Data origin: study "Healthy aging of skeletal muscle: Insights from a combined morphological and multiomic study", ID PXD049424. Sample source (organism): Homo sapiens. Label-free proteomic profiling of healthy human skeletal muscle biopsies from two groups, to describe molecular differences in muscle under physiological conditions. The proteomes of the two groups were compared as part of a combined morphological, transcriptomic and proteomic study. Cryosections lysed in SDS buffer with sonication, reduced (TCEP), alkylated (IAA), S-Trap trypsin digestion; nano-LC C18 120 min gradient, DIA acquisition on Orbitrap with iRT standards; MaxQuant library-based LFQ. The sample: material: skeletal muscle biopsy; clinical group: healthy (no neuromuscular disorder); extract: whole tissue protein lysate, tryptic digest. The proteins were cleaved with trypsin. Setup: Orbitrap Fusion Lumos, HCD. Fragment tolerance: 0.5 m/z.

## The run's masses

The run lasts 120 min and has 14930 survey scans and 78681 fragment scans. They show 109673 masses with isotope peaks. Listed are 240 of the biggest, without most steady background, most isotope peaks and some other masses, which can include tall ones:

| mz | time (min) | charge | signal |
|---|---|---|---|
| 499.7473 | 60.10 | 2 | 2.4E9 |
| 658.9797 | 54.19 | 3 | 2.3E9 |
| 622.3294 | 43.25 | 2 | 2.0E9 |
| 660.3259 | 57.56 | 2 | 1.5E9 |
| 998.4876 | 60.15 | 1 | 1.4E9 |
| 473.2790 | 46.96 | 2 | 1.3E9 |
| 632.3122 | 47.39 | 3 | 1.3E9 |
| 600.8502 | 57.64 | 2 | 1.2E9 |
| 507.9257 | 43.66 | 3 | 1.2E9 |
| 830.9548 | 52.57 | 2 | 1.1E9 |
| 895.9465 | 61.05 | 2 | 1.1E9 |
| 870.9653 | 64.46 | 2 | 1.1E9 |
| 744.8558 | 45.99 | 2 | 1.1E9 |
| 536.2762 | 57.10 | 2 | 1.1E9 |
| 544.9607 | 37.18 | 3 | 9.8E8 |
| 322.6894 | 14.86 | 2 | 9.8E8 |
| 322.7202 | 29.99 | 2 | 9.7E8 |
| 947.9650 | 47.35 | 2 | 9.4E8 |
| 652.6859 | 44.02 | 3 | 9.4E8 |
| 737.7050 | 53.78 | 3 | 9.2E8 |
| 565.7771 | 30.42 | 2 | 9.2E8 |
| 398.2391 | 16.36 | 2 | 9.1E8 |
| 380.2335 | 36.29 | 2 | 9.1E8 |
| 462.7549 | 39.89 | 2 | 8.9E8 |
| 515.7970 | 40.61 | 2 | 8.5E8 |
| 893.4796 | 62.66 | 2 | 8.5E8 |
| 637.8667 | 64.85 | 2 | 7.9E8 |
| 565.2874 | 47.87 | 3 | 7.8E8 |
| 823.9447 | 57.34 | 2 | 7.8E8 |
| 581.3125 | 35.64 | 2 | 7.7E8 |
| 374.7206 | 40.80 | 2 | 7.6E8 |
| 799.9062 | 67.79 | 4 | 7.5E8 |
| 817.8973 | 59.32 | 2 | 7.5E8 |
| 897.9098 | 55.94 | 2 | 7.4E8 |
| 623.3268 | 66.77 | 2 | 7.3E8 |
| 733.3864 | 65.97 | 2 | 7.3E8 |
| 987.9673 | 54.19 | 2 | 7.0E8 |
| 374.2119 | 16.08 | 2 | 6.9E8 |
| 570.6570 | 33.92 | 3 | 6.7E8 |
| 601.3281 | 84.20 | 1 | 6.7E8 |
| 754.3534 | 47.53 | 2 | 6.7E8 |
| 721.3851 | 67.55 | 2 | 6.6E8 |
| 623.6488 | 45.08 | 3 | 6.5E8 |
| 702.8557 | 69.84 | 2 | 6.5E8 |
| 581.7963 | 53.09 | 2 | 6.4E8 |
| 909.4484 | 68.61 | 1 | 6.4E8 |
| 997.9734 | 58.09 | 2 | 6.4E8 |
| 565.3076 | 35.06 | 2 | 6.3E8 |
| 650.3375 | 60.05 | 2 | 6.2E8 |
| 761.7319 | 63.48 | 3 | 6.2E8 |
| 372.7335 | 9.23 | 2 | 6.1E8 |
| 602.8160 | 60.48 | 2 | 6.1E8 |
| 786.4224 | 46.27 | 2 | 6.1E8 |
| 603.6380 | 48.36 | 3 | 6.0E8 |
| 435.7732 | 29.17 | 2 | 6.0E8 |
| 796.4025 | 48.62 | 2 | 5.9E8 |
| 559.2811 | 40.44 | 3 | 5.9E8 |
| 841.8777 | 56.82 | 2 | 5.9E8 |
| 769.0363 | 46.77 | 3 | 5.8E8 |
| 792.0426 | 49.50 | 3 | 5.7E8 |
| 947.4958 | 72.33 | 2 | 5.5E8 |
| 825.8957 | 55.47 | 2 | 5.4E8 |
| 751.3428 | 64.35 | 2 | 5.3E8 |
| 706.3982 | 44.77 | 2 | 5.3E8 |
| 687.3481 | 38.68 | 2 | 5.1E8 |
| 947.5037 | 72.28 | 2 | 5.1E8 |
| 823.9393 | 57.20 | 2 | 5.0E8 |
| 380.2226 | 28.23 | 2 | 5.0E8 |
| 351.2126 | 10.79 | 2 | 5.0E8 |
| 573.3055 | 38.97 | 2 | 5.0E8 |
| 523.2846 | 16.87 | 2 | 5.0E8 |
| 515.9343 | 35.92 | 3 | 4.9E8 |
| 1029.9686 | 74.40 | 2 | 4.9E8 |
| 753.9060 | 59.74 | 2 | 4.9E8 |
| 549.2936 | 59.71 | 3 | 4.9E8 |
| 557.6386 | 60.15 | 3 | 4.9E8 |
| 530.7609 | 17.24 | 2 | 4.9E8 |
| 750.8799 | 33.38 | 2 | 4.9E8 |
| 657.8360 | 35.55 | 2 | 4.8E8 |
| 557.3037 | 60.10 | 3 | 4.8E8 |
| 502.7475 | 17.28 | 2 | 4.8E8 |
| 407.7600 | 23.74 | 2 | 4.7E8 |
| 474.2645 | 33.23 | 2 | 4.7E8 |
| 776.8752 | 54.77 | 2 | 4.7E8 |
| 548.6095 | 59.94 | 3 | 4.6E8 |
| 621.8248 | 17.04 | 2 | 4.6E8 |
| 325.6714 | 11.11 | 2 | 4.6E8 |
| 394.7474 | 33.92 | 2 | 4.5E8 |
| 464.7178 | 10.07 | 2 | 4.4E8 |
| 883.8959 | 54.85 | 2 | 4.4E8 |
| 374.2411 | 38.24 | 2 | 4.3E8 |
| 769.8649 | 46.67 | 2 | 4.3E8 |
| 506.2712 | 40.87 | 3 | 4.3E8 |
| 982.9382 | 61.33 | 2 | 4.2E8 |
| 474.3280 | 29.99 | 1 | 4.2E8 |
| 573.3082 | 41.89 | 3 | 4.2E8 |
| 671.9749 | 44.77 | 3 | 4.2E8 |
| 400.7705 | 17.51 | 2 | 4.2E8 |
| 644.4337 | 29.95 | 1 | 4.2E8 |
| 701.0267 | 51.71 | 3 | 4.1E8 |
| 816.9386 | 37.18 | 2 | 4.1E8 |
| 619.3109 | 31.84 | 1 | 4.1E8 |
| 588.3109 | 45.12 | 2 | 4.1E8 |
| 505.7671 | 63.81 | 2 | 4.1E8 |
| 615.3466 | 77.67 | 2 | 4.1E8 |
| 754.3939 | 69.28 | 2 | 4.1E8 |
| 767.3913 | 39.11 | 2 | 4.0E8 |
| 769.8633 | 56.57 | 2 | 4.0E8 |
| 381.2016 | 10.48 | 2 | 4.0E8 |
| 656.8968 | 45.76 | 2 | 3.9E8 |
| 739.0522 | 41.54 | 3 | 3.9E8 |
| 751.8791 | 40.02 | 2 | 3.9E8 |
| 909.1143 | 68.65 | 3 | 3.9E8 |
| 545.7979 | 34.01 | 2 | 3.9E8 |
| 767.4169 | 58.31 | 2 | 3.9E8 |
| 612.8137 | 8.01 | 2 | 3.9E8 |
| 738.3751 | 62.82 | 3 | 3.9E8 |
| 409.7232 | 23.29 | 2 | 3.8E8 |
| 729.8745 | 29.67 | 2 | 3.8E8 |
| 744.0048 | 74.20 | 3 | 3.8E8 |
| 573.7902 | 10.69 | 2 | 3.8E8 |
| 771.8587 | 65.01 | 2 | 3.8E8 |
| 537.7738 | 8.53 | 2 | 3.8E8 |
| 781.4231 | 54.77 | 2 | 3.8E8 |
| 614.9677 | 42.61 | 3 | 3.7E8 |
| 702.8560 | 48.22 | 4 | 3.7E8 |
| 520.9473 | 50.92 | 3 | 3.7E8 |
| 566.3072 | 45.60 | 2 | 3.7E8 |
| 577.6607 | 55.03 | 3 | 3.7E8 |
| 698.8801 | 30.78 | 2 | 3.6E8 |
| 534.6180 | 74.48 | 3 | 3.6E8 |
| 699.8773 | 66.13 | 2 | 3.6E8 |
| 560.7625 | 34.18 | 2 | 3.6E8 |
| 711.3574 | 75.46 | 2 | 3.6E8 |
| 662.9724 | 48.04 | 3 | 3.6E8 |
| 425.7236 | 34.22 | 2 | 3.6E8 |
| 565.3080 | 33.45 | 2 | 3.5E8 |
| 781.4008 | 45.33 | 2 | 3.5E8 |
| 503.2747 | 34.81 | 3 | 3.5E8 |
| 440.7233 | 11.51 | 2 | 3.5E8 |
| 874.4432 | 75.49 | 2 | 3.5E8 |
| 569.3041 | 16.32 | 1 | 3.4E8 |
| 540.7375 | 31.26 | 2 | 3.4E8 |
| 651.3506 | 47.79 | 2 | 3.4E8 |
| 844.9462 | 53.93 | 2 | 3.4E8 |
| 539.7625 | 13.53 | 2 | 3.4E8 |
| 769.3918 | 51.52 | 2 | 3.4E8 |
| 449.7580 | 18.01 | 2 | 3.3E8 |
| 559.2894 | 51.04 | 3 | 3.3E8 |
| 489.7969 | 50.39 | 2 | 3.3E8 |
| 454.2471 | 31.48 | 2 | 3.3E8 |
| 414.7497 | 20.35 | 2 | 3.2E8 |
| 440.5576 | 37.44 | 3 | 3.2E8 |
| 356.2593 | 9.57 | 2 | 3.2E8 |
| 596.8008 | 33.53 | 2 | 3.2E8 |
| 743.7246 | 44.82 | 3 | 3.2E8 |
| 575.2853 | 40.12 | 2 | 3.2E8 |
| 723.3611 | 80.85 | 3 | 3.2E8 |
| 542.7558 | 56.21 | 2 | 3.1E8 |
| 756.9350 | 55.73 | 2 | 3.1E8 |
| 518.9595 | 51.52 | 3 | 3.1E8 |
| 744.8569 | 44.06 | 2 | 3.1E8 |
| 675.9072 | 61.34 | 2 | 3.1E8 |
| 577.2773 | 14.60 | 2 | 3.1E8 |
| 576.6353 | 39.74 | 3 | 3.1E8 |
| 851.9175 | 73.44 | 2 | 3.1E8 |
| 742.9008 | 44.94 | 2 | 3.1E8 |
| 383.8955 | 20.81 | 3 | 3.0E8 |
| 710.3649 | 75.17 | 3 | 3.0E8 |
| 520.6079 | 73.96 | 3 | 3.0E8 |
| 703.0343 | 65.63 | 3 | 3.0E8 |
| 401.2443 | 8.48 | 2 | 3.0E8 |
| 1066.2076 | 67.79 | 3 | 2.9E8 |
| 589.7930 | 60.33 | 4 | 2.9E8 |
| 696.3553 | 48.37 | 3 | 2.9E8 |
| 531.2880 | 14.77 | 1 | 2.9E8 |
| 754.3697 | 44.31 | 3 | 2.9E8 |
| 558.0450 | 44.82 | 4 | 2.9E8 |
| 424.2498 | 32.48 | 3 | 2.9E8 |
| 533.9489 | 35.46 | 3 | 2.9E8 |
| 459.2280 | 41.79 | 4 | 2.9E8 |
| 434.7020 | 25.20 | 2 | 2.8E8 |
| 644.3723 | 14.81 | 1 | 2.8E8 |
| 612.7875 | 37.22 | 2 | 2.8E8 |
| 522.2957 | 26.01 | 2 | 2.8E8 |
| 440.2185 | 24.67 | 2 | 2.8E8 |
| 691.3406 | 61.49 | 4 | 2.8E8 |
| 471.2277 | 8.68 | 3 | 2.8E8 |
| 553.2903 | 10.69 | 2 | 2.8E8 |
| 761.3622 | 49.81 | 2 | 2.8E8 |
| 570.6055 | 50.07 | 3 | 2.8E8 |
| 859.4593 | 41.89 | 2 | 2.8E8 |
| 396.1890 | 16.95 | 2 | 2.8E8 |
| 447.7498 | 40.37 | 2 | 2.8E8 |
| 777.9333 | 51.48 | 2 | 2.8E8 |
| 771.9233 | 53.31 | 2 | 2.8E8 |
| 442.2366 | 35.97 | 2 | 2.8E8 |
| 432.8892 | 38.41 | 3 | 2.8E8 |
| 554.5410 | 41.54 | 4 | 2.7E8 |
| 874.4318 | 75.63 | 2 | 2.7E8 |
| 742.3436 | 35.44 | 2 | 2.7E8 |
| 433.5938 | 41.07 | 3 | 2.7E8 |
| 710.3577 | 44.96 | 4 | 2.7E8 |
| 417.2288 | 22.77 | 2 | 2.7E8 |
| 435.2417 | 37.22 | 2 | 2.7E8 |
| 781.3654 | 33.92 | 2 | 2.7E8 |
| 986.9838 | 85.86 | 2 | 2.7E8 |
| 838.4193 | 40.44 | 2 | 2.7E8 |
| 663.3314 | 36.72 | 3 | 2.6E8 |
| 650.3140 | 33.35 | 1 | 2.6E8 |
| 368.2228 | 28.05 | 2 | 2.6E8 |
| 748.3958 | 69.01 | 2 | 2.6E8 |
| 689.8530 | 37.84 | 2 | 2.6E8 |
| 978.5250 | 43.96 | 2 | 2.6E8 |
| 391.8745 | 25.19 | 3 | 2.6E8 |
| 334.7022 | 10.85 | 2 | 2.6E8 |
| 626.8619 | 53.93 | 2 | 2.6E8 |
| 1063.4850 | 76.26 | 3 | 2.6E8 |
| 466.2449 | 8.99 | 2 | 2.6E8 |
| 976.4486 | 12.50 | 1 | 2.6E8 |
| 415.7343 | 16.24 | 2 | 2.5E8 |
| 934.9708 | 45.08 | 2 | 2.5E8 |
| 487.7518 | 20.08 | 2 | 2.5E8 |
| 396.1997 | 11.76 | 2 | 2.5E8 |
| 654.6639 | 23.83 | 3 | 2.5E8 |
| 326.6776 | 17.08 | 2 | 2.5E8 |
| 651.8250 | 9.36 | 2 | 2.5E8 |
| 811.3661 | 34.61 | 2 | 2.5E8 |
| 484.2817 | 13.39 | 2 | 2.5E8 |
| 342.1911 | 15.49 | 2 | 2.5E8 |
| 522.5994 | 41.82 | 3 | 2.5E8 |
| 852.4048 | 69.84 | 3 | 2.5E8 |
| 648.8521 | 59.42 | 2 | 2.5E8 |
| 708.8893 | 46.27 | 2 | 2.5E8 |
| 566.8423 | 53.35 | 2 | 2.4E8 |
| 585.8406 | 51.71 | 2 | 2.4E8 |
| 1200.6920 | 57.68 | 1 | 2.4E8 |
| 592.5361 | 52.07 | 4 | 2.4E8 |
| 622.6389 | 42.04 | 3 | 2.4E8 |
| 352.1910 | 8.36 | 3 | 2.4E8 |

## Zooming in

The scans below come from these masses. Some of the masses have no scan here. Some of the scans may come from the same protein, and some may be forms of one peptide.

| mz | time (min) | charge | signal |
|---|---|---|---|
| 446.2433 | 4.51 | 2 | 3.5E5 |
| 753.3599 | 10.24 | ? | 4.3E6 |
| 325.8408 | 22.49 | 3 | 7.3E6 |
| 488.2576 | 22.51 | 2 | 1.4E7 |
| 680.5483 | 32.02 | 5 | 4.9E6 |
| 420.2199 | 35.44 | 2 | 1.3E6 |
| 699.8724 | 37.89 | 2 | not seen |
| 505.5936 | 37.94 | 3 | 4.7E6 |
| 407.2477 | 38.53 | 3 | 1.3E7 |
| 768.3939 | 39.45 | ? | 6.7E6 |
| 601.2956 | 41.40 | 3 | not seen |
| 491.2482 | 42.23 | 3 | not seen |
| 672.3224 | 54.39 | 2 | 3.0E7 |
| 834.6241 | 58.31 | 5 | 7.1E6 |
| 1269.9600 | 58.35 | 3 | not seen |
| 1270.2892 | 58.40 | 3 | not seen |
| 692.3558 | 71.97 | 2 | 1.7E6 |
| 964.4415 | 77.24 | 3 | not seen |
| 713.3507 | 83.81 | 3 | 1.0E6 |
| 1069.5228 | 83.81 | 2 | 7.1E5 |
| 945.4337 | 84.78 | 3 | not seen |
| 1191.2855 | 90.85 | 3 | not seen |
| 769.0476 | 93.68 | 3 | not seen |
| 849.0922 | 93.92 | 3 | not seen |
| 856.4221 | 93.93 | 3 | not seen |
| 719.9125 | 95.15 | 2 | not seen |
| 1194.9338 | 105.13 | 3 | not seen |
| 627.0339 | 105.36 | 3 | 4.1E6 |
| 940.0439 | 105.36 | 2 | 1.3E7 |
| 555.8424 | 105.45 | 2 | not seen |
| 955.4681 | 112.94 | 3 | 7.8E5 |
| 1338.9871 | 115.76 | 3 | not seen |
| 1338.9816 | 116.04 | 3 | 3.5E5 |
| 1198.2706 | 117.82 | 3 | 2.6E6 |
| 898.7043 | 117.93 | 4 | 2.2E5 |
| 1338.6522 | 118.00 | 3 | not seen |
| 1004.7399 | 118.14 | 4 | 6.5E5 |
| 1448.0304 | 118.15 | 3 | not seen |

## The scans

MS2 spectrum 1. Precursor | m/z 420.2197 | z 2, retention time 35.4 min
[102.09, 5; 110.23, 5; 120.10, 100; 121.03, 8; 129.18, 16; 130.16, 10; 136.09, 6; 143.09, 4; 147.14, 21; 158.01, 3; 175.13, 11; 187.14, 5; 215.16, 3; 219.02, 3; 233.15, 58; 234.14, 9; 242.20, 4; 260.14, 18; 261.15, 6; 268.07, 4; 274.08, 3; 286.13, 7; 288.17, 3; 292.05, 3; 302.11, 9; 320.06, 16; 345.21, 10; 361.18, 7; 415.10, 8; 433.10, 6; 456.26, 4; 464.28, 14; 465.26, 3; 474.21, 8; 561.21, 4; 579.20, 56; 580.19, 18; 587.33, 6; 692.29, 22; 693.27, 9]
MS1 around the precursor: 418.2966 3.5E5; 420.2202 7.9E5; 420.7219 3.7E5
Plausible peptides:
#1 FIDCTLK 99%
What each peak is:
233.15 a2
579.20 y5
692.29 y6
147.14 y1
260.14 y2
464.28 y4
361.18 y3
261.15 b2
242.20 y2-18
561.21 y5-18
465.26 y4 M+1

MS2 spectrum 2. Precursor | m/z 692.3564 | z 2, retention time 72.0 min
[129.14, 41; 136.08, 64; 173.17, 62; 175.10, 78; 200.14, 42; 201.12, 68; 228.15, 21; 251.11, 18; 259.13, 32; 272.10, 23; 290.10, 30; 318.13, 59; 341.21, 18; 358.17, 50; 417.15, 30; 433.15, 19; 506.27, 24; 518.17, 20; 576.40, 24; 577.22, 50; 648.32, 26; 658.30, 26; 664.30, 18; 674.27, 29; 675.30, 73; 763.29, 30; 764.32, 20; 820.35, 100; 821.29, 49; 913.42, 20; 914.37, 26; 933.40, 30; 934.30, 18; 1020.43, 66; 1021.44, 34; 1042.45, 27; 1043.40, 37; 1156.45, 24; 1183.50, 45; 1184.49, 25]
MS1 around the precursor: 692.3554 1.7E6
Plausible peptides:
#1 SLYSLGWASFPR 99%
What each peak is:
820.35 y7
175.10 y1
201.12 b2
1020.43 y9
136.08 immonium Y
173.17 a2
577.22 y5
821.29 y7 M+1
1183.50 y10
1021.44 y9 M+1
933.40 y8
763.29 y6
1184.49 y10 M+1
506.27 y4
272.10 y2
433.15 b4-18
934.30 y8 M+1

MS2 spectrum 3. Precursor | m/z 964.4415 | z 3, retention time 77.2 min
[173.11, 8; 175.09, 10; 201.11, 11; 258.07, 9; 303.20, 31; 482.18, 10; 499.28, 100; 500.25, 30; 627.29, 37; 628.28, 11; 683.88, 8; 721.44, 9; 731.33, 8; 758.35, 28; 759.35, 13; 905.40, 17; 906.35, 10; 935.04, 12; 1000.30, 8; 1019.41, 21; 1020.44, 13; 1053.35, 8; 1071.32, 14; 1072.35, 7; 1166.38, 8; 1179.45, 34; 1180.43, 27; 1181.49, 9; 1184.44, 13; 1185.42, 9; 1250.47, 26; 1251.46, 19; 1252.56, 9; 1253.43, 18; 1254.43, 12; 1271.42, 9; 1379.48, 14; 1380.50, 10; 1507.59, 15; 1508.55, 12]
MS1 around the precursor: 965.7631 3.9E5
Plausible peptides:
#1 AGGAESGPEEDALSLGAEAC[Carbamidomethyl]NFMQPVGAR 99%
What each peak is:
499.28 y5
627.29 y6
1179.45 y10
303.20 y3
500.25 y5 M+1
758.35 y7
1180.43 y10 M+1
1250.47 y11
1019.41 y9
1251.46 y11 M+1
1253.43 y24^2+ or b14-18
905.40 y8
1507.59 y14
1071.32 b12
1379.48 y12
1184.44 b13
1020.44 y9 M+1
759.35 y7 M+1
1508.55 y14 M+1
628.28 y6 M+1
482.18 y5-17
906.35 y8 M+1
1380.50 y12 M+1
175.09 y1
1271.42 b14
1185.42 b13 M+1
721.44 b16^2+
1053.35 b12-18
1000.30 b11
1166.38 b13-18
683.88 b15-18^2+
1072.35 b12 M+1

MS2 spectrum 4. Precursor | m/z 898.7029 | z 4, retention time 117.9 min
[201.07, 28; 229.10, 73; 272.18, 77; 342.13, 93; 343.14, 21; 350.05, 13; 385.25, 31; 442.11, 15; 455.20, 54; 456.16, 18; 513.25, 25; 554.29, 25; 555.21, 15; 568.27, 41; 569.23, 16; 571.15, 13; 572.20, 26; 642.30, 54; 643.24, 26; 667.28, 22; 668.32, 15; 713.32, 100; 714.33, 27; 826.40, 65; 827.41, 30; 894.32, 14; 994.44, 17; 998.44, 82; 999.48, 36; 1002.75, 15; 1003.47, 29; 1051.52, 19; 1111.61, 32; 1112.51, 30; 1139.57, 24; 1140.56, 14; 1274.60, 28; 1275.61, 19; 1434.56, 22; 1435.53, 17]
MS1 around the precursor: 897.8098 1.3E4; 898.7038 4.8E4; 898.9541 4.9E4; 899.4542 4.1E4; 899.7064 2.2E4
Plausible peptides:
#1 DLILLVNDTAAVAYDPTENEC[Carbamidomethyl]YLTALAEQIPR 99%
What each peak is:
713.32 y6
342.13 b3
998.44 y9
272.18 y2
229.10 b2
826.40 y7
455.20 b4
642.30 y5
568.27 b5
999.48 y9 M+1
1111.61 y10
385.25 y3
827.41 y7 M+1
1003.47 y17^2+
201.07 a2
1274.60 y11
714.33 y6 M+1
643.24 y5 M+1
513.25 y4
1139.57 b11
1434.56 y12
667.28 b6
1275.61 y11 M+1
1051.52 b10-17 or y18-18^2+
456.16 b4 M+1
1435.53 y12 M+1
994.44 y17-17^2+ or y17-18^2+
569.23 b5 M+1
1140.56 b11 M+1
894.32 parent-18^4+

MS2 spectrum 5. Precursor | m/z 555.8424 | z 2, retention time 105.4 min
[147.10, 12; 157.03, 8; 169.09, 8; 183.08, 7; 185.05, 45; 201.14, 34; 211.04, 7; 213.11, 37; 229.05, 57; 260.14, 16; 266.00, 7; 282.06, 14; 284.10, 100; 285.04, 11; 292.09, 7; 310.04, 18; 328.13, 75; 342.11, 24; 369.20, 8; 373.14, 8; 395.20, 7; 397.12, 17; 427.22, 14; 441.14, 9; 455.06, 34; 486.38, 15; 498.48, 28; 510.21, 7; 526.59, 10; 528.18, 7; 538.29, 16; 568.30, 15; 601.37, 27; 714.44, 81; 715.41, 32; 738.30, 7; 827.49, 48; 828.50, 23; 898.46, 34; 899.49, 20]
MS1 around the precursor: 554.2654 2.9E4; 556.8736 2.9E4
Plausible peptides:
#1 DPAILDLIIK 99%
What each peak is:
284.10 b3
714.44 y6
827.49 y7
185.05 a2
213.11 b2
898.46 y8
715.41 y6 M+1
498.48 y9^2+
601.37 y5
828.50 y7 M+1
899.49 y8 M+1
397.12 b4
260.14 y2
486.38 y4
147.10 y1
369.20 a4
373.14 y3
738.30 b7
510.21 b5
292.09 y5-18^2+
266.00 b3-18

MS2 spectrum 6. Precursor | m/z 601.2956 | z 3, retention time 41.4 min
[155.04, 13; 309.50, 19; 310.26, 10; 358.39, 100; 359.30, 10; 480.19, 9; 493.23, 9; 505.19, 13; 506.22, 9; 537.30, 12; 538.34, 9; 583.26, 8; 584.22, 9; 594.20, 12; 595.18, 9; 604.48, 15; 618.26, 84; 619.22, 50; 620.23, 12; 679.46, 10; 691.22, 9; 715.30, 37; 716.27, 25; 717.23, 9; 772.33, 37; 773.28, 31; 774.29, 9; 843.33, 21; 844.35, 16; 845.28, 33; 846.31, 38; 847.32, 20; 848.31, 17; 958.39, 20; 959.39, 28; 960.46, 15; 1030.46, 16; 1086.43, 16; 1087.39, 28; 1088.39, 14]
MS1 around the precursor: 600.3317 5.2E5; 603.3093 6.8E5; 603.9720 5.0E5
Plausible peptides:
#1 [Gln->pyro-Glu]-QDM[Oxidation]IIDKLNGNSTPEK 35%
#2 another sequence or form 65%
What each peak is:
846.31 y8
1087.39 y10
959.39 y9
843.33 b7
847.32 y8 M+1
960.46 y9 M+1
1088.39 y10 M+1
480.19 y9^2+
583.26 b5-17

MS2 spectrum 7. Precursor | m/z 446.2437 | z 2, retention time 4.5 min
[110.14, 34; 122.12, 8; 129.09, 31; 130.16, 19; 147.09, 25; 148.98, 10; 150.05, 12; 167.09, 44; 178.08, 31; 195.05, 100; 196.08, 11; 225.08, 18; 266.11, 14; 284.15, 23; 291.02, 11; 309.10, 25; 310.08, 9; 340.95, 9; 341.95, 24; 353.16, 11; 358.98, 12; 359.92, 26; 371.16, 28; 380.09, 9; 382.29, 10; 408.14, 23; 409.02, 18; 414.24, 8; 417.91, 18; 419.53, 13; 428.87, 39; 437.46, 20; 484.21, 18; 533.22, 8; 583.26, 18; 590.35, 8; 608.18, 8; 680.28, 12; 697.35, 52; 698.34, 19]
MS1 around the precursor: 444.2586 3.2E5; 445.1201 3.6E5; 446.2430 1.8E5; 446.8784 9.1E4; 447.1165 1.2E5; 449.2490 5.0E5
Plausible peptides:
#1 GHNVISHK 99%
What each peak is:
195.05 b2
697.35 y6
167.09 a2
110.14 immonium H
129.09 y1-18
371.16 y3
309.10 b3
147.09 y1
408.14 b4
284.15 y2
437.46 parent-18^2+
698.34 y6 M+1
484.21 y4
583.26 y5
417.91 y7^2+
266.11 y2-18
353.16 y3-18
291.02 b3-18
590.35 b6-18
608.18 b6

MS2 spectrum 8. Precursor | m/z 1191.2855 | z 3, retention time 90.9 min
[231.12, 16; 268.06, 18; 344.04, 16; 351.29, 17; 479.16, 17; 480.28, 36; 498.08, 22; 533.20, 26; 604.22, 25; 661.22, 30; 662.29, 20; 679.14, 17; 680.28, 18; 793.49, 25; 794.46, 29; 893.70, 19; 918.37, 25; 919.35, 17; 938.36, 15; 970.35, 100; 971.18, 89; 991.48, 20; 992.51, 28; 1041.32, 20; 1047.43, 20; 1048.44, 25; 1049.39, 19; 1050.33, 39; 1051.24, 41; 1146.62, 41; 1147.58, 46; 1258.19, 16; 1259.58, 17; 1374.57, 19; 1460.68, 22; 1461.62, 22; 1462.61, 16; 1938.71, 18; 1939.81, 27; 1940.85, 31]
Plausible peptides:
#1 TELATYPGIIVSNIC[Carbamidomethyl]PGPVQSNIVENSLAGEVTK with an M+1 precursor 50%
#2 TELATYPGIIVSNIC[Carbamidomethyl]PGPVQSN[Deamidated]IVENSLAGEVTK 20%
#3 TELATYPGIIVSNIC[Carbamidomethyl]PGPVQ[Deamidated]SNIVENSLAGEVTK 10%
#4 TELATYPGIIVSNIC[Carbamidomethyl]PGPVQSNIVEN[Deamidated]SLAGEVTK 5%
#5 another sequence or form 15%
What each peak is for the first candidate:
970.35 y19^2+
1147.58 b22-18^2+
1146.62 y11
1050.33 y20^2+
661.22 b6-18
992.51 b19^2+
533.20 y5
604.22 y6
918.37 y9
1461.62 y14 M+1
1460.68 y14
498.08 b5-18
1047.43 y10
893.70 b17^2+
680.28 b13^2+
1259.58 y12
919.35 y9 M+1
679.14 b6
231.12 b2 or y2-17
344.04 b3

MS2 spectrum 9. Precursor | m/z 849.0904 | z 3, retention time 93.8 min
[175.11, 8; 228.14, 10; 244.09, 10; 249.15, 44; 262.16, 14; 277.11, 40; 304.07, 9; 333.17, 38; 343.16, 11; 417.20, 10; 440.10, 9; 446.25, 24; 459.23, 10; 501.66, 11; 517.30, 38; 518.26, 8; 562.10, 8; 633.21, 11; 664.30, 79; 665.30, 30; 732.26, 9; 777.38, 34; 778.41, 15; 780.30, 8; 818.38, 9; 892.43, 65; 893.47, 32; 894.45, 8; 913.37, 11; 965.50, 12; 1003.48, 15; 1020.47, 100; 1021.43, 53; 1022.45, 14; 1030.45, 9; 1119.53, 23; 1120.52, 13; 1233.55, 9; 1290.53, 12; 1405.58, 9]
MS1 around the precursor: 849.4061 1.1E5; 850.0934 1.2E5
Plausible peptides:
#1 YLYSASIDLNDGNVQDIFALASR 99%
What each peak is:
1020.47 y9
664.30 y6
892.43 y8
1021.43 y9 M+1
249.15 a2
277.11 b2
517.30 y5
333.17 y3
777.38 y7
893.47 y8 M+1
665.30 y6 M+1
446.25 y4
1119.53 y10
1003.48 y9-17
778.41 y7 M+1
262.16 y2
1120.52 y10 M+1
965.50 y18-18^2+
1290.53 y12
343.16 b6^2+
913.37 b8
244.09 y2-18
440.10 b3
1405.58 y13
818.38 b15-18^2+
1233.55 y11
518.26 y5 M+1
175.11 y1
780.30 b7-18

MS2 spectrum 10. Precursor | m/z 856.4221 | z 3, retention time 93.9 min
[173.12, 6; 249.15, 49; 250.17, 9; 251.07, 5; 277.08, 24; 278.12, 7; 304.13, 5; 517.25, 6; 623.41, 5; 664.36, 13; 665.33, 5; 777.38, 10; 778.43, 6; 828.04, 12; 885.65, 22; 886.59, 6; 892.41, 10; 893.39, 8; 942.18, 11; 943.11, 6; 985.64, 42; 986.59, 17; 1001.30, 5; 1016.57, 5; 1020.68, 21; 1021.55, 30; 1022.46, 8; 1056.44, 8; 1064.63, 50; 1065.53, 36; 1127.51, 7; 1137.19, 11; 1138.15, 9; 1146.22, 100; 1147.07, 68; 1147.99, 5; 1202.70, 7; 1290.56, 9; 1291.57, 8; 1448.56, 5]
Compared with scan 9, the neutral mass is about 22.00 Da heavier. Shared peaks include scan 9's b2, y5, y6, y7, y8 and y12.
Plausible peptides:
#1 YLYSASIDLNDGNVQDIFALASR and a sodium ion in place of a proton (+21.982 Da), position not fixed by the fragments 90%
What each peak is:
1146.22 y21^2+
1064.63 y20^2+
249.15 a2
985.64 y18^2+
277.08 b2
885.65 y16^2+
1020.68 y19^2+ or y9
664.36 y6
1137.19 y21-18^2+
942.18 y17^2+
777.38 y7
892.41 y8
1290.56 y12
1291.57 y12 M+1
1202.70 y22^2+
517.25 y5
778.43 y7 M+1
665.33 y6 M+1
1448.56 b13

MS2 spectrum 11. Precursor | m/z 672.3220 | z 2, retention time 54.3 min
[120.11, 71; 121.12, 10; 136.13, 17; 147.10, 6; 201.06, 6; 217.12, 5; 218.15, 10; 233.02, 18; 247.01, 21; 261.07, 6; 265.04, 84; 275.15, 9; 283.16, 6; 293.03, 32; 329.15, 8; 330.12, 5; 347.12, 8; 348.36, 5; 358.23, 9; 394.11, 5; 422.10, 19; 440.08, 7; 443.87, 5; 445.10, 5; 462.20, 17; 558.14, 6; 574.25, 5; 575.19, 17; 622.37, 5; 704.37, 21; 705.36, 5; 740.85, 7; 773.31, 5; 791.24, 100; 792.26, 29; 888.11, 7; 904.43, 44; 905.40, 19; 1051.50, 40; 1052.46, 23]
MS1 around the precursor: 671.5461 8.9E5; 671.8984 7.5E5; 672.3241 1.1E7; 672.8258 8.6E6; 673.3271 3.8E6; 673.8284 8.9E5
Plausible peptides:
#1 EYFLSEIDEAK 99%
What each peak is:
791.24 y7
265.04 a2
120.11 immonium F
904.43 y8
1051.50 y9
293.03 b2
792.26 y7 M+1
1052.46 y9 M+1
704.37 y6
905.40 y8 M+1
422.10 b3-18
575.19 y5
136.13 immonium Y
462.20 y4
218.15 y2
275.15 b2-18
347.12 y3
329.15 y3-18
440.08 b3
558.14 y5-17
147.10 y1
201.06 y2-17
445.10 y4-17
705.36 y6 M+1
443.87 y8-18^2+
773.31 y7-18
622.37 b5-18

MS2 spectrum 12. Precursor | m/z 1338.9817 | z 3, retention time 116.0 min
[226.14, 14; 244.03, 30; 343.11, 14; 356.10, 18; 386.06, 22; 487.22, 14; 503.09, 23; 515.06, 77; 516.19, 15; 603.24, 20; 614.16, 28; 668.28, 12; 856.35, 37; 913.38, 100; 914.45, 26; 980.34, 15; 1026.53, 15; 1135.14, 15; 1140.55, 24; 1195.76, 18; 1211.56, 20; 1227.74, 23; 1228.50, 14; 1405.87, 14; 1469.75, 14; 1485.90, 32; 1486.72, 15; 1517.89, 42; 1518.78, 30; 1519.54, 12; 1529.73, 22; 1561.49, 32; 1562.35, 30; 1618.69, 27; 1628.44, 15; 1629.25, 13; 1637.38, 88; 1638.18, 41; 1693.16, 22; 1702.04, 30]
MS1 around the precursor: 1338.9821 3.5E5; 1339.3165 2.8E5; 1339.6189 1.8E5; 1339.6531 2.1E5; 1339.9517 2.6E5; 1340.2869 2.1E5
Plausible peptides:
#1 EEDFMQLSPQELISVISNDSLNVEKEEAVFEAVM[Oxidation]K with an M+1 precursor 25%
#2 EEDFMQLSPQELISVISN[Deamidated]DSLNVEKEEAVFEAVM[Oxidation]K 10%
#3 EEDFMQLSPQELISVISNDSLN[Deamidated]VEKEEAVFEAVM[Oxidation]K 10%
#4 another sequence or form 55%
What each peak is for the first candidate:
1637.38 b29^2+
1517.89 y27^2+
856.35 y23^3+
1561.49 y28^2+
503.09 b4-18
1227.74 y22^2+
603.24 b10^2+
356.10 b3-18
980.34 b8

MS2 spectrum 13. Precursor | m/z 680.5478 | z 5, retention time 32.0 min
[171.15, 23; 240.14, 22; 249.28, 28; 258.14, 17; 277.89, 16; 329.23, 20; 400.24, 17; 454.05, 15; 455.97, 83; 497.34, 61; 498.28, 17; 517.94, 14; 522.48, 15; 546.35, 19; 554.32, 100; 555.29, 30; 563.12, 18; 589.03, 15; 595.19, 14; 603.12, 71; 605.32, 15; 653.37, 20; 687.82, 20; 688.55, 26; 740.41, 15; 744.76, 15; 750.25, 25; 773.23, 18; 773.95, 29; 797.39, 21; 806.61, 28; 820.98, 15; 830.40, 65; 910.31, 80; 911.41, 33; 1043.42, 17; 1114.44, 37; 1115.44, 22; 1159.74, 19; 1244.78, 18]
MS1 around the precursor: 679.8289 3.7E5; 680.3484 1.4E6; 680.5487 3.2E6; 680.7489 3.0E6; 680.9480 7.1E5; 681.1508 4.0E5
Plausible peptides: no reliable match

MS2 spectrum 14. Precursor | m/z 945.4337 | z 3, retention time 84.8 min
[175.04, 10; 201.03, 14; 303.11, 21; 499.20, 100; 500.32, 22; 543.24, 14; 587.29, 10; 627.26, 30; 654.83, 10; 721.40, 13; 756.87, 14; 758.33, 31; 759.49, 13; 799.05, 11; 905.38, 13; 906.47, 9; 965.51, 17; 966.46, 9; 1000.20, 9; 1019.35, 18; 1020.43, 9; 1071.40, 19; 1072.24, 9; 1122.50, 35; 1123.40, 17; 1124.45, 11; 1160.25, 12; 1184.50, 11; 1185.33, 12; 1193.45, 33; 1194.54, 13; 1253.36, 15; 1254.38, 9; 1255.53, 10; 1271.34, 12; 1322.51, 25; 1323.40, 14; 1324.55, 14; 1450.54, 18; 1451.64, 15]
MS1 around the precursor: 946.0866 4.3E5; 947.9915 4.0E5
Compared with scan 3, the neutral mass is about 57.02 Da lighter. Shared peaks include scan 3's b16^2+, y1, y3, y5, y6, y7, y8 and y9. Moved by the same mass: scan 3's y10 to 1122.50, y11 to 1193.45, y12 to 1322.51, y14 to 1450.54.
Plausible peptides:
#1 AGGAESGPEEDALSLGAEACNFMQPVGAR 99%
What each peak is:
499.20 y5
1122.50 y10
1193.45 y11
758.33 y7
627.26 y6
1322.51 y12
500.32 y5 M+1
303.11 y3
1071.40 b12
1450.54 y14
1019.35 y9
965.51 b21^2+
1123.40 y10 M+1
1451.64 y14 M+1
1323.40 y12 M+1
756.87 b17^2+
905.38 y8
721.40 b16^2+
759.49 y7 M+1
1194.54 y11 M+1
1271.34 b14
1184.50 b13
175.04 y1
1000.20 b11
1020.43 y9 M+1
1072.24 b12 M+1
906.47 y8 M+1

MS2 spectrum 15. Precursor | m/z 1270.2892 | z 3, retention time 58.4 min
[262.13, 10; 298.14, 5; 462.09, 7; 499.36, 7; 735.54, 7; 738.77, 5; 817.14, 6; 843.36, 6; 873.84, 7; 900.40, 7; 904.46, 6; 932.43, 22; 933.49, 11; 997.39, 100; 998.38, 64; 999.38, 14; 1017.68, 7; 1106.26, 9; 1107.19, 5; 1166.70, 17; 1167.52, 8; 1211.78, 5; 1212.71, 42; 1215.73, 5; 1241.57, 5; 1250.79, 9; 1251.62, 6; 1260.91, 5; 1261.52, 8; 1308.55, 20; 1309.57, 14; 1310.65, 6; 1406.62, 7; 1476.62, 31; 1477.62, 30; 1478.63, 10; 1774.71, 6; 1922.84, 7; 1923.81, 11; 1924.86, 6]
Plausible peptides:
#1 GPTRPTPPGAPPDEVYLSDSPAEPAPTIPGPPSQGDSR with an M+1 precursor 40%
#2 another sequence or form 60%
What each peak is:
997.39 y10
998.38 y10 M+1
1212.71 y36-18^3+
1476.62 y15
1477.62 y15 M+1
932.43 b10
1308.55 y13
1166.70 b23^2+
1309.57 y13 M+1
933.49 b10 M+1
262.13 y2
1250.79 b25^2+
900.40 y9
873.84 b17^2+
499.36 y10^2+
735.54 b15^2+
1406.62 b28^2+
817.14 b16^2+
904.46 a10
1241.57 b13
738.77 y15^2+

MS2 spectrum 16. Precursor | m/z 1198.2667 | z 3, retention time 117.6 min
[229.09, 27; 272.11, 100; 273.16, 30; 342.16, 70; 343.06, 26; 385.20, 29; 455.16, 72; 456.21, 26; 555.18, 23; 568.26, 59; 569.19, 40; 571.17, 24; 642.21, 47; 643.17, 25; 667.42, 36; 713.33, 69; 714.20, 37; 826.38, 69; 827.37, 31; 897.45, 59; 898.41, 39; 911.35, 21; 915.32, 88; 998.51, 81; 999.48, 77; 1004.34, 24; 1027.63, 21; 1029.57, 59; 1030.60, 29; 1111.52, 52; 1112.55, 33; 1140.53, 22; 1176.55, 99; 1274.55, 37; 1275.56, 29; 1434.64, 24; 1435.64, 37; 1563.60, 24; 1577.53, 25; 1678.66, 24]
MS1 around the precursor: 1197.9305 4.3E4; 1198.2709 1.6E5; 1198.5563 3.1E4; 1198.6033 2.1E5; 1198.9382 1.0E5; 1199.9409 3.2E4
Compared with scan 4, the neutral mass is about 1.00 Da heavier. Recurring here: scan 4's y2, y3, y5, y6, y7, y10, y11 and y12.
Plausible peptides:
#1 DLILLVN[Deamidated]DTAAVAYDPTENEC[Carbamidomethyl]YLTALAEQIPR 55%
#2 DLILLVNDTAAVAYDPTENEC[Carbamidomethyl]YLTALAEQIPR with an M+1 precursor 20%
#3 DLILLVNDTAAVAYDPTEN[Deamidated]EC[Carbamidomethyl]YLTALAEQIPR 15%
What each peak is for the first candidate:
272.11 y2
998.51 y9 or b9
455.16 b4
342.16 b3
713.33 y6
826.38 y7
897.45 y8 or b8
568.26 b5
1111.52 y10
642.21 y5
714.20 y6 M+1
1274.55 y11
667.42 b6
1112.55 y10 M+1
827.37 y7 M+1
385.20 y3
1275.56 y11 M+1
229.09 b2
456.21 b4 M+1
643.17 y5 M+1
1434.64 y12
1563.60 y13
1140.53 b11

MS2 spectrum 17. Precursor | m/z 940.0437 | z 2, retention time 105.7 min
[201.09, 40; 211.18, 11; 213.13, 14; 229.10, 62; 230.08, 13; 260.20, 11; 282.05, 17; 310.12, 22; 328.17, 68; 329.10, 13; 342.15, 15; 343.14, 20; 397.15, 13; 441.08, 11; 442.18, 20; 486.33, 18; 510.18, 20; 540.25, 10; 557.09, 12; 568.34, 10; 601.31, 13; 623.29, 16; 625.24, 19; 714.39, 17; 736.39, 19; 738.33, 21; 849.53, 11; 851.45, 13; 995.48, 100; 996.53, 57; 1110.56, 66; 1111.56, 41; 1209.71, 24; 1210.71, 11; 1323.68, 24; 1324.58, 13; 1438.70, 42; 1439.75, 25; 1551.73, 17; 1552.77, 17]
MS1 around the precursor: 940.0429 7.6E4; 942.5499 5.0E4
Against scan 5, this peptide measures about 768.40 Da heavier. Recurring here: scan 5's y2, y4, y5 and y6.
Plausible peptides:
#1 EVVLDNVDPAILDLIIK 99%
What each peak is:
995.48 y9
328.17 b3
1110.56 y10
229.10 b2
996.53 y9 M+1
1438.70 y13
1111.56 y10 M+1
201.09 a2
1439.75 y13 M+1
1323.68 y12
1209.71 y11
310.12 b3-18
486.33 y4
714.39 y6
1551.73 y14
1552.77 y14 M+1
601.31 y5
1324.58 y12 M+1
441.08 b4
1210.71 y11 M+1
211.18 b2-18
260.20 y2

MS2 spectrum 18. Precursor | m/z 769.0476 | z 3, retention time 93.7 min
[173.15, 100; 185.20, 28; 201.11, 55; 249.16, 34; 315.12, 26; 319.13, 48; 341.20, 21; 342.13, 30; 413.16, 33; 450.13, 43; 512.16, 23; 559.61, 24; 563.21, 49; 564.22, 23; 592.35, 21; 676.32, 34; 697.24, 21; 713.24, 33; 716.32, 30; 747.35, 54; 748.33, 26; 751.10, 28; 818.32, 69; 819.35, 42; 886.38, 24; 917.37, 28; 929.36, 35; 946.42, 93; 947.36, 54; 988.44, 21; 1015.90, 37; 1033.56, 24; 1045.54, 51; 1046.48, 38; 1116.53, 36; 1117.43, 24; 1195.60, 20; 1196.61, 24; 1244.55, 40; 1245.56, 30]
Plausible peptides:
#1 SINPDEAVAYGAAVQAAILMGDK with an M+1 precursor 35%
#2 SIN[Deamidated]PDEAVAYGAAVQAAILMGDK 20%
#3 SINPDEAVAYGAAVQ[Deamidated]AAILMGDK 15%
#4 another sequence or form 30%
What each peak is for the first candidate:
173.15 a2
946.42 y9
818.32 y8
201.11 b2
747.35 y7
947.36 y9 M+1
1045.54 y10
563.21 y5
319.13 y3
450.13 y4
819.35 y8 M+1
1244.55 y13
1046.48 y10 M+1
1116.53 y11
676.32 y6
1245.56 y13 M+1
315.12 b3
748.33 y7 M+1
559.61 b11^2+
564.22 y5 M+1

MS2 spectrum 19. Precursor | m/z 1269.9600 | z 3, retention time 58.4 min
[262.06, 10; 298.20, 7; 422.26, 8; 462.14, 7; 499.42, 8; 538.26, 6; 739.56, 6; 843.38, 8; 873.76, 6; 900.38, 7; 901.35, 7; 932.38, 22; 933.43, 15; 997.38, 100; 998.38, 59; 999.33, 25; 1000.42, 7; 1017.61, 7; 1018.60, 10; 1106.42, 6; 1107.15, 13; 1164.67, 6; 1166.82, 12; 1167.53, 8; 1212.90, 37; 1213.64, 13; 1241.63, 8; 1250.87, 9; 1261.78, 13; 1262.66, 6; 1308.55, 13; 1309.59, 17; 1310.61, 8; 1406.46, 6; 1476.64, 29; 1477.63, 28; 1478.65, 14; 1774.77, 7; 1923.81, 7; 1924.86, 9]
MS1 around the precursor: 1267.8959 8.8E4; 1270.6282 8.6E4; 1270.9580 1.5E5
Plausible peptides:
#1 GPTRPTPPGAPPDEVYLSDSPAEPAPTIPGPPSQGDSR 90%
What each peak is:
997.38 y10
998.38 y10 M+1
1212.90 y36-18^3+ or y36-17^3+
1476.64 y15
1477.63 y15 M+1
932.38 b10
933.43 b10 M+1
1308.55 y13
1213.64 a13
1166.82 b23^2+
262.06 y2
1250.87 y37^3+ or b25^2+
1241.63 b13 or b25-18^2+
499.42 y10^2+
900.38 y9
1406.46 b28^2+

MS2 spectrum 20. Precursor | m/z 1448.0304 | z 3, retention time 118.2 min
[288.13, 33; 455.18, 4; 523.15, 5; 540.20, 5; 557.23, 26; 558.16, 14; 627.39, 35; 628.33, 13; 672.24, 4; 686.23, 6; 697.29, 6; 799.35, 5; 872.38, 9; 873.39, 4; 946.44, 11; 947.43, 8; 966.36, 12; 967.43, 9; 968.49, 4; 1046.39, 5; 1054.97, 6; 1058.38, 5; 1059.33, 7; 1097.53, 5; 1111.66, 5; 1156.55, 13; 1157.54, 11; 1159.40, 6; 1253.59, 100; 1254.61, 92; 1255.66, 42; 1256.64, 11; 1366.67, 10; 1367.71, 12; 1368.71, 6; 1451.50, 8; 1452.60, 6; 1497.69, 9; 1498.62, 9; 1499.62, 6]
Plausible peptides:
#1 SIGHQWYWTYEYTDYGGLIFNSYMLPPLFLEPGDLR 90%
What each peak is:
1253.59 y11
1254.61 y11 M+1
627.39 y11^2+
288.13 y2
557.23 y5
1156.55 y10
1157.54 y10 M+1
946.44 y8
1366.67 y12
872.38 b7
1498.62 y13 M+1
1497.69 y13
1451.50 b11
947.43 y8 M+1
686.23 y6
1159.40 b9
1452.60 b11 M+1
799.35 y7
1058.38 b8
523.15 b5
540.20 y5-17
873.39 b7 M+1

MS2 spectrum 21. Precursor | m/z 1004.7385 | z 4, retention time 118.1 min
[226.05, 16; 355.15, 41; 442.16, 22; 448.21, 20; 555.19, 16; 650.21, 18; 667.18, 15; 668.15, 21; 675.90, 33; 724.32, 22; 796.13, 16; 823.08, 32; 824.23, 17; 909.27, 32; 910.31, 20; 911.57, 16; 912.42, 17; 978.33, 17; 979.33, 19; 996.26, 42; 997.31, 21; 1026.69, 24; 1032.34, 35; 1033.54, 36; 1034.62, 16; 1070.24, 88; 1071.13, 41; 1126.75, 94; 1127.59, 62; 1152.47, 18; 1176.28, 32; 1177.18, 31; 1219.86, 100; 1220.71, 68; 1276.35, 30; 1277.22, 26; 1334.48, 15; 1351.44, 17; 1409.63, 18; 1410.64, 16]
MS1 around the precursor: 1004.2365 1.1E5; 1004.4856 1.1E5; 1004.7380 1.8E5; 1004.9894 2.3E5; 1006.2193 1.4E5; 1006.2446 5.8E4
Plausible peptides:
#1 EEDFM[Oxidation]QLSPQELISVISNDSLNVEKEEAVFEAVMK with an M+2 precursor 85%
#2 another sequence or form 15%
What each peak is:
1219.86 y22^2+
1126.75 y20^2+
1070.24 y19^2+
996.26 b8
675.90 b11^2+
1176.28 y21^2+
909.27 b7
1276.35 y23^2+
1026.69 y18^2+
724.32 y6
668.15 b5
997.31 b8 M+1
448.21 y4
910.31 b7 M+1
979.33 b8-17
1409.63 y12
650.21 b5-18
1152.47 y10
912.42 y16^2+
978.33 b8-18
1410.64 y12 M+1
796.13 b6

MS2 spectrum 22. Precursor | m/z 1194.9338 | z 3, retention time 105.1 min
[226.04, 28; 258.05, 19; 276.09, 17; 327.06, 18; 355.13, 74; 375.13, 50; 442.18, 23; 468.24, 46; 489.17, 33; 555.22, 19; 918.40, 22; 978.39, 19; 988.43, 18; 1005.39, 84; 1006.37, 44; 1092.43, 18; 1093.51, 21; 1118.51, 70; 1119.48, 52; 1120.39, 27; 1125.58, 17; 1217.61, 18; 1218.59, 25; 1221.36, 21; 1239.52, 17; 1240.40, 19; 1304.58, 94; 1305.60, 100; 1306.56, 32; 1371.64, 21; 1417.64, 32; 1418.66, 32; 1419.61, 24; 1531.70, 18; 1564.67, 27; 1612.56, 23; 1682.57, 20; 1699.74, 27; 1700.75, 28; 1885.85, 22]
Plausible peptides:
#1 FVQICKEEDFMQLSPQELISVISNDSLNVEK 90%
What each peak is:
1304.58 y12
1005.39 y9
1118.51 y10
1119.48 y10 M+1
375.13 y3 or b3
1006.37 y9 M+1
489.17 y4
1417.64 y13
1418.66 y13 M+1
918.40 y8
258.05 y2-18
1217.61 y11
1092.43 b9
988.43 y9-17
276.09 y2
1239.52 b10

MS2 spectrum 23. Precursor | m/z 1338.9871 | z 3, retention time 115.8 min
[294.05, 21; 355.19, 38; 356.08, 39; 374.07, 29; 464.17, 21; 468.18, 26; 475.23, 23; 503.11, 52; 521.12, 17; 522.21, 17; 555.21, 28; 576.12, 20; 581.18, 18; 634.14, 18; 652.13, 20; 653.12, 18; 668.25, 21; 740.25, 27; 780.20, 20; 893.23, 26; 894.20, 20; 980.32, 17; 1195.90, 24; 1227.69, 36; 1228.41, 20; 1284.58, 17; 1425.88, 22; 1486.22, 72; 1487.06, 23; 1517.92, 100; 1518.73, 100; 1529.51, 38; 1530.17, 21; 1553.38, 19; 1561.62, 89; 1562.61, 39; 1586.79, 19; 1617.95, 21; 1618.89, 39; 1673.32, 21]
Plausible peptides:
#1 EEDFMQLSPQELISVISNDSLNVEKEEAVFEAVM[Oxidation]K with an M+1 precursor 90%
What each peak is:
1517.92 y27^2+
1561.62 y28^2+
503.11 b4-18
356.08 b3-18
1227.69 y22^2+
374.07 b3
740.25 y6
893.23 b7
1617.95 y29^2+
464.17 y4
1673.32 y30-17^2+ or y30-18^2+
294.05 y2
780.20 b6
652.13 b5
576.12 y5-17
634.14 b5-18
521.12 b4
1284.58 y23^2+
980.32 b8

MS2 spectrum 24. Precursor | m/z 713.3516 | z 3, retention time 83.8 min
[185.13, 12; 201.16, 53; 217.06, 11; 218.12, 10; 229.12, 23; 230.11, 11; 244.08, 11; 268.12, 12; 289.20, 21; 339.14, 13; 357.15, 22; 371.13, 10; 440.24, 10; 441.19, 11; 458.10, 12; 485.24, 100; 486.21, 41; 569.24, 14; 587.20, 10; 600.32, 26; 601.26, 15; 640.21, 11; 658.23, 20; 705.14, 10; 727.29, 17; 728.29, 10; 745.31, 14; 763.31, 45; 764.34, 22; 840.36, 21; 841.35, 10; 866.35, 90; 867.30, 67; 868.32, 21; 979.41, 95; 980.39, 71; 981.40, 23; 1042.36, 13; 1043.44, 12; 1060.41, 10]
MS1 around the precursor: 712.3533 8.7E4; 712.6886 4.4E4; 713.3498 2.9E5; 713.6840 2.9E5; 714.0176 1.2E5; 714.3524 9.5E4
Plausible peptides:
#1 DLQTEASLDSVLCYDPVAAK 99%
What each peak is:
485.24 y5
979.41 y9
866.35 y8
980.39 y9 M+1
201.16 a2
763.31 y7
486.21 y5 M+1
600.32 y6
229.12 b2
357.15 b3
764.34 y7 M+1
289.20 y3
840.36 b8-18
658.23 b6
727.29 b7-18
569.24 b5-18
745.31 b7
339.14 b3-18
458.10 b4
640.21 b6-18
441.19 b4-17
587.20 b5
440.24 b4-18
371.13 y4-17
218.12 y2
1060.41 b10

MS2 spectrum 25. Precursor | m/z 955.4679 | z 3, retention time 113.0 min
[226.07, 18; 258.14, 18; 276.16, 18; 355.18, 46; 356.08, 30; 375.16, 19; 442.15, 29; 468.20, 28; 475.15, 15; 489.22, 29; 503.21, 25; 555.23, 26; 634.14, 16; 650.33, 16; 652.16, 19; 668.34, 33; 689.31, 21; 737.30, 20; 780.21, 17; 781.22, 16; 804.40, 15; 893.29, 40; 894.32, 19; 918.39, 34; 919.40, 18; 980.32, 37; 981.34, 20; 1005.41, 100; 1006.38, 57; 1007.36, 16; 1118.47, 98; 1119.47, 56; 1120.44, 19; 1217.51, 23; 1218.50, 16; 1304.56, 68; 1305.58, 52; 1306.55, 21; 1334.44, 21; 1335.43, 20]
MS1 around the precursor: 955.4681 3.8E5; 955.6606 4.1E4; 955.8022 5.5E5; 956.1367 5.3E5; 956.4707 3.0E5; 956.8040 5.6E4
Against scan 22, the neutral mass is about 718.40 Da lighter. Shared peaks include that scan's y2, y4, y8, y9, y10, y11 and y12.
Plausible peptides:
#1 EEDFMQLSPQELISVISNDSLNVEK 99%
What each peak is:
1005.41 y9
1118.47 y10
1304.56 y12
1006.38 y9 M+1
1119.47 y10 M+1
1305.58 y12 M+1
893.29 b7
980.32 b8
918.39 y8
489.22 y4
503.21 y9^2+ or b4-18
1217.51 y11
1334.44 b11
689.31 y6
1335.43 b11 M+1
981.34 b8 M+1
375.16 y3
652.16 b5
276.16 y2
258.14 y2-18
919.40 y8 M+1
780.21 b6
634.14 b5-18
1218.50 y11 M+1
804.40 y7

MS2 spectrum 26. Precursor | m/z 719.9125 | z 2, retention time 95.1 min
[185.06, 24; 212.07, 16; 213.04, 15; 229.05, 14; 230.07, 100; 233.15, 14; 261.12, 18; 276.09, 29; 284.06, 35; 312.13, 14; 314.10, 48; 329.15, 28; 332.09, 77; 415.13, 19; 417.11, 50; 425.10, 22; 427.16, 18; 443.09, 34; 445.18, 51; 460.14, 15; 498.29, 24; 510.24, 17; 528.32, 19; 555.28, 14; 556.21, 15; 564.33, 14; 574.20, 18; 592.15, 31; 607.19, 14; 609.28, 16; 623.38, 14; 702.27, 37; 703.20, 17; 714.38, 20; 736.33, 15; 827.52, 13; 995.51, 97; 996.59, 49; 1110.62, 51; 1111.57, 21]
Compared with scan 5, the neutral mass is about 328.14 Da heavier. Shared peaks include that scan's y6, y7 and y9^2+.
Plausible peptides:
#1 DNVDPAILDLIIK 85%
#2 another sequence or form 15%
What each peak is:
230.07 b2
995.51 y9
1110.62 y10
996.59 y9 M+1
329.15 b3
498.29 y9^2+
1111.57 y10 M+1
714.38 y6
427.16 b4-17
212.07 b2-18
312.13 b3-17
827.52 y7

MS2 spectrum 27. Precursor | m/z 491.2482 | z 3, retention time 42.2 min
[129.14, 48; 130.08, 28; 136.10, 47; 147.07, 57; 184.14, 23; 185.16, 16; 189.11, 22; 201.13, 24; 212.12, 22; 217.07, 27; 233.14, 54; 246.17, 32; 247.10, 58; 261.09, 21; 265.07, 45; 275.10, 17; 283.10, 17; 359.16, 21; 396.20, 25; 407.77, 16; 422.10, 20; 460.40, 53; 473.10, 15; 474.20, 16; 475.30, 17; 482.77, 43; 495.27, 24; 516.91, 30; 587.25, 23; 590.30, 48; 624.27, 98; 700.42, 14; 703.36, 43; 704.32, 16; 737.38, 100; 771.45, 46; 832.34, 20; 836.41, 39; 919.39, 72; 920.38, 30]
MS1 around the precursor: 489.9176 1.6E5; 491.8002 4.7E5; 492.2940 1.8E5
Compared with scan 11, this peptide measures about 128.09 Da heavier. The peaks in common include that scan's y1. Shifted by that mass: that scan's y3 to 475.30 (y4 here), y5 to 703.36 (y6 here), y6 to 832.34 (y7 here), y7 to 919.39 (y8 here).
Plausible peptides:
#1 EYFLSEIDEAKK 99%
What each peak is:
919.39 y8
147.07 y1
460.40 y8^2+
129.14 y1-18
590.30 y5 or y10^2+
136.10 immonium Y
265.07 a2
703.36 y6
920.38 y8 M+1
516.91 y9^2+
832.34 y7
422.10 b3-18
475.30 y4
275.10 y2 or b2-18
407.77 y7-18^2+
704.32 y6 M+1

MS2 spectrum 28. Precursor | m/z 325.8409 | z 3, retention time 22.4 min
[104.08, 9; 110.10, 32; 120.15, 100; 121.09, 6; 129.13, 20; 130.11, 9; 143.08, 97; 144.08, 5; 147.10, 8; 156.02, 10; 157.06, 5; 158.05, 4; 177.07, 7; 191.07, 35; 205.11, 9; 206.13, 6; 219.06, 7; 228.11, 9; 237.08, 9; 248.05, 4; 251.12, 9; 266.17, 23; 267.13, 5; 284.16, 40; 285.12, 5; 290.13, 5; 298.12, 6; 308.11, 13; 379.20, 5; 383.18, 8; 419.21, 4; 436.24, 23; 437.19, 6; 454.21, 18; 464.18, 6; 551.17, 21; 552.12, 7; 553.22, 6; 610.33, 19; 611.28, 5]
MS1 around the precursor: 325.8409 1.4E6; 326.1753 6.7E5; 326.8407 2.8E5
Plausible peptides:
#1 SMFGVAVHK 99%
What each peak is:
120.15 immonium F
143.08 y2^2+
284.16 y2
191.07 a2
110.10 immonium H
266.17 y2-18
129.13 y1-18
610.33 y6
454.21 y4
228.11 y4^2+
104.08 immonium M
147.10 y1
383.18 y3
219.06 b2
611.28 y6 M+1
379.20 y7^2+

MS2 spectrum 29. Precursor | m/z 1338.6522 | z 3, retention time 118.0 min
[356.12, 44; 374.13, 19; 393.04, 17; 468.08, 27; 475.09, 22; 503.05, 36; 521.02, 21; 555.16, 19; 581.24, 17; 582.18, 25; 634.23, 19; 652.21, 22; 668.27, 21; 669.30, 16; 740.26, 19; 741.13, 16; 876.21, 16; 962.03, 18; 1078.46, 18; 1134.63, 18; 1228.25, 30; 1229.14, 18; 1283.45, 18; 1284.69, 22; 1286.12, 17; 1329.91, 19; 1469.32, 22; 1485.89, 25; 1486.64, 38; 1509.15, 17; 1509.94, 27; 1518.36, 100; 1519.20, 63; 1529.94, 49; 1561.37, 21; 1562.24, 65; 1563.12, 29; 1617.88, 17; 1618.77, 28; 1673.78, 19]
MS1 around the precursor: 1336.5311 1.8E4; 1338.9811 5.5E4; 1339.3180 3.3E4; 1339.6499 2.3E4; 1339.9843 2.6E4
Plausible peptides:
#1 EEDFMQLSPQELISVISNDSLNVEKEEAVFEAVM[Oxidation]K 90%
What each peak is:
356.12 b3-18
503.05 b4-18
652.21 b5
1469.32 y26^2+
521.02 b4
1561.37 y28^2+
634.23 b5-18
374.13 b3
740.26 y6
1134.63 y20^2+
1078.46 y19^2+
393.04 y3
1617.88 y29^2+
1286.12 b23-18^2+
876.21 b7-17 or y15^2+

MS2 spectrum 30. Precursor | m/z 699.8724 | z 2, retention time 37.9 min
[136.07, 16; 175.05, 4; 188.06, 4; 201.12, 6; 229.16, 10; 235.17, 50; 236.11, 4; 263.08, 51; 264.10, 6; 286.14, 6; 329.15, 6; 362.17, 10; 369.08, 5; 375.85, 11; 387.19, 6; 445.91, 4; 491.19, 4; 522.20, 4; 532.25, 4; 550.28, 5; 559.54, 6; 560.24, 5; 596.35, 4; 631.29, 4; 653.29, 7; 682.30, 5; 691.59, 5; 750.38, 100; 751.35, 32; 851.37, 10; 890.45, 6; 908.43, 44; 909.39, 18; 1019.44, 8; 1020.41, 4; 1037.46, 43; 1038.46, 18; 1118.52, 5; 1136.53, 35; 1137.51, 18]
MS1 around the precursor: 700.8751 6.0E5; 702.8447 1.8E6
Plausible peptides:
#1 YVVEGTPGPGLGPR 99%
What each peak is:
750.38 y8
263.08 b2
235.17 a2
908.43 y10
1037.46 y11
1136.53 y12
751.35 y8 M+1
1038.46 y11 M+1
1137.51 y12 M+1
909.39 y10 M+1
375.85 y8^2+
362.17 b3
851.37 y9
1019.44 y11-18
653.29 y7
890.45 y10-18
329.15 y3
1118.52 y12-18
596.35 y6
175.05 y1
631.29 b6-18
491.19 b4

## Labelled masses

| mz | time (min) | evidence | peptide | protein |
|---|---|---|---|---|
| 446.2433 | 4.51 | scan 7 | GHNVISHK | KLHL41 |
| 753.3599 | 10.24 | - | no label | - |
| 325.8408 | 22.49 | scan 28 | SMFGVAVHK | KLHL41 |
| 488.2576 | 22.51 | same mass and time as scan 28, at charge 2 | SMFGVAVHK | KLHL41 |
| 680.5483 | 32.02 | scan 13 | no label | - |
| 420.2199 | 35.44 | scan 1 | FIDCTLK | KLHL41 |
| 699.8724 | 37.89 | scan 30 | YVVEGTPGPGLGPR | SYNPO2L |
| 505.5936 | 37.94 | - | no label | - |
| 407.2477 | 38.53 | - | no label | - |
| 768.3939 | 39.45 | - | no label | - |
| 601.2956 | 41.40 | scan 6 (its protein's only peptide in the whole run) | [Gln->pyro-Glu]-QDM[Oxidation]IIDKLNGNSTPEK (only a guess) | SCN3A, if the peptide is right (rests on one peptide) |
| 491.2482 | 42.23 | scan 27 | EYFLSEIDEAKK | KLHL41 |
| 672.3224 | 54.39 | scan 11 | EYFLSEIDEAK | KLHL41 |
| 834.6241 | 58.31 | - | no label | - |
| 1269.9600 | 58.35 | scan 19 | GPTRPTPPGAPPDEVYLSDSPAEPAPTIPGPPSQGDSR | SYNPO2L |
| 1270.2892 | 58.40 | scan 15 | GPTRPTPPGAPPDEVYLSDSPAEPAPTIPGPPSQGDSR with an M+1 precursor (only a guess) | SYNPO2L, if the peptide is right |
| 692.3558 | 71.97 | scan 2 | SLYSLGWASFPR | COX7A1 |
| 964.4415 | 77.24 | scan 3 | AGGAESGPEEDALSLGAEAC[Carbamidomethyl]NFMQPVGAR | SYNPO2L |
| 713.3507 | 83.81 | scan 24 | DLQTEASLDSVLCYDPVAAK | KLHL41 |
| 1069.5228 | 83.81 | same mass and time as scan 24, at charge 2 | DLQTEASLDSVLCYDPVAAK | KLHL41 |
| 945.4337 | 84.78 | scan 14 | AGGAESGPEEDALSLGAEACNFMQPVGAR | SYNPO2L |
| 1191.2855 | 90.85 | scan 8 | TELATYPGIIVSNIC[Carbamidomethyl]PGPVQSNIVENSLAGEVTK with an M+1 precursor (modification uncertain) | DHRS7 |
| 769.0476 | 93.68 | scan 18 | SINPDEAVAYGAAVQAAILMGDK with an M+1 precursor (only a guess) | HSPA1A (or a close relative), if the peptide is right |
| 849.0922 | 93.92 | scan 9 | YLYSASIDLNDGNVQDIFALASR | KLHL41 |
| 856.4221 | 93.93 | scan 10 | YLYSASIDLNDGNVQDIFALASR with a sodium ion in place of a proton (+21.982 Da) (unlocalised) | KLHL41 |
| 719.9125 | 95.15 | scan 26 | DNVDPAILDLIIK | KLHL41 |
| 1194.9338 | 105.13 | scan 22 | FVQICKEEDFMQLSPQELISVISNDSLNVEK | KLHL41 |
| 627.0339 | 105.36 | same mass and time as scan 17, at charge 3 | EVVLDNVDPAILDLIIK | KLHL41 |
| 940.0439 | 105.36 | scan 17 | EVVLDNVDPAILDLIIK | KLHL41 |
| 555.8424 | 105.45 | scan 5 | DPAILDLIIK | KLHL41 |
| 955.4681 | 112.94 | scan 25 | EEDFMQLSPQELISVISNDSLNVEK | KLHL41 |
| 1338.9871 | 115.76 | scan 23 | EEDFMQLSPQELISVISNDSLNVEKEEAVFEAVM[Oxidation]K with an M+1 precursor | KLHL41 |
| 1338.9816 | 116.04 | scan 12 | EEDFMQLSPQELISVISNDSLNVEKEEAVFEAVM[Oxidation]K with an M+1 precursor (only a guess) | KLHL41, if the peptide is right |
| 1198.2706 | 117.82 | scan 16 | DLILLVN[Deamidated]DTAAVAYDPTENEC[Carbamidomethyl]YLTALAEQIPR (modification uncertain) | KLHL41 |
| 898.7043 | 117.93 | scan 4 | DLILLVNDTAAVAYDPTENEC[Carbamidomethyl]YLTALAEQIPR | KLHL41 |
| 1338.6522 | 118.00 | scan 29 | EEDFMQLSPQELISVISNDSLNVEKEEAVFEAVM[Oxidation]K | KLHL41 |
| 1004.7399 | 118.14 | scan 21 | EEDFM[Oxidation]QLSPQELISVISNDSLNVEKEEAVFEAVMK with an M+2 precursor | KLHL41 |
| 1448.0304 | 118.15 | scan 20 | SIGHQWYWTYEYTDYGGLIFNSYMLPPLFLEPGDLR | MT-CO2 |

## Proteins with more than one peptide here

- Scans 1, 4, 5, 7, 9, 10, 11, 16, 17, 21, 22, 23, 24, 25, 26, 27, 28 and 29: 14 peptides of Kelch-like protein 41 (KLHL41, O60662). These scans cover residues 32-38, 60-71, 73-112, 162-202, 304-335, 407-426, 439-446 and 486-494 of its 606 residues. Scan 12 may belong here too.
- Scans 3, 14, 19 and 30: 3 peptides of Synaptopodin 2-like protein (SYNPO2L, Q9H987). These scans cover residues 161-198, 665-693 and 772-785 of its 977 residues. Scan 15 may belong here too.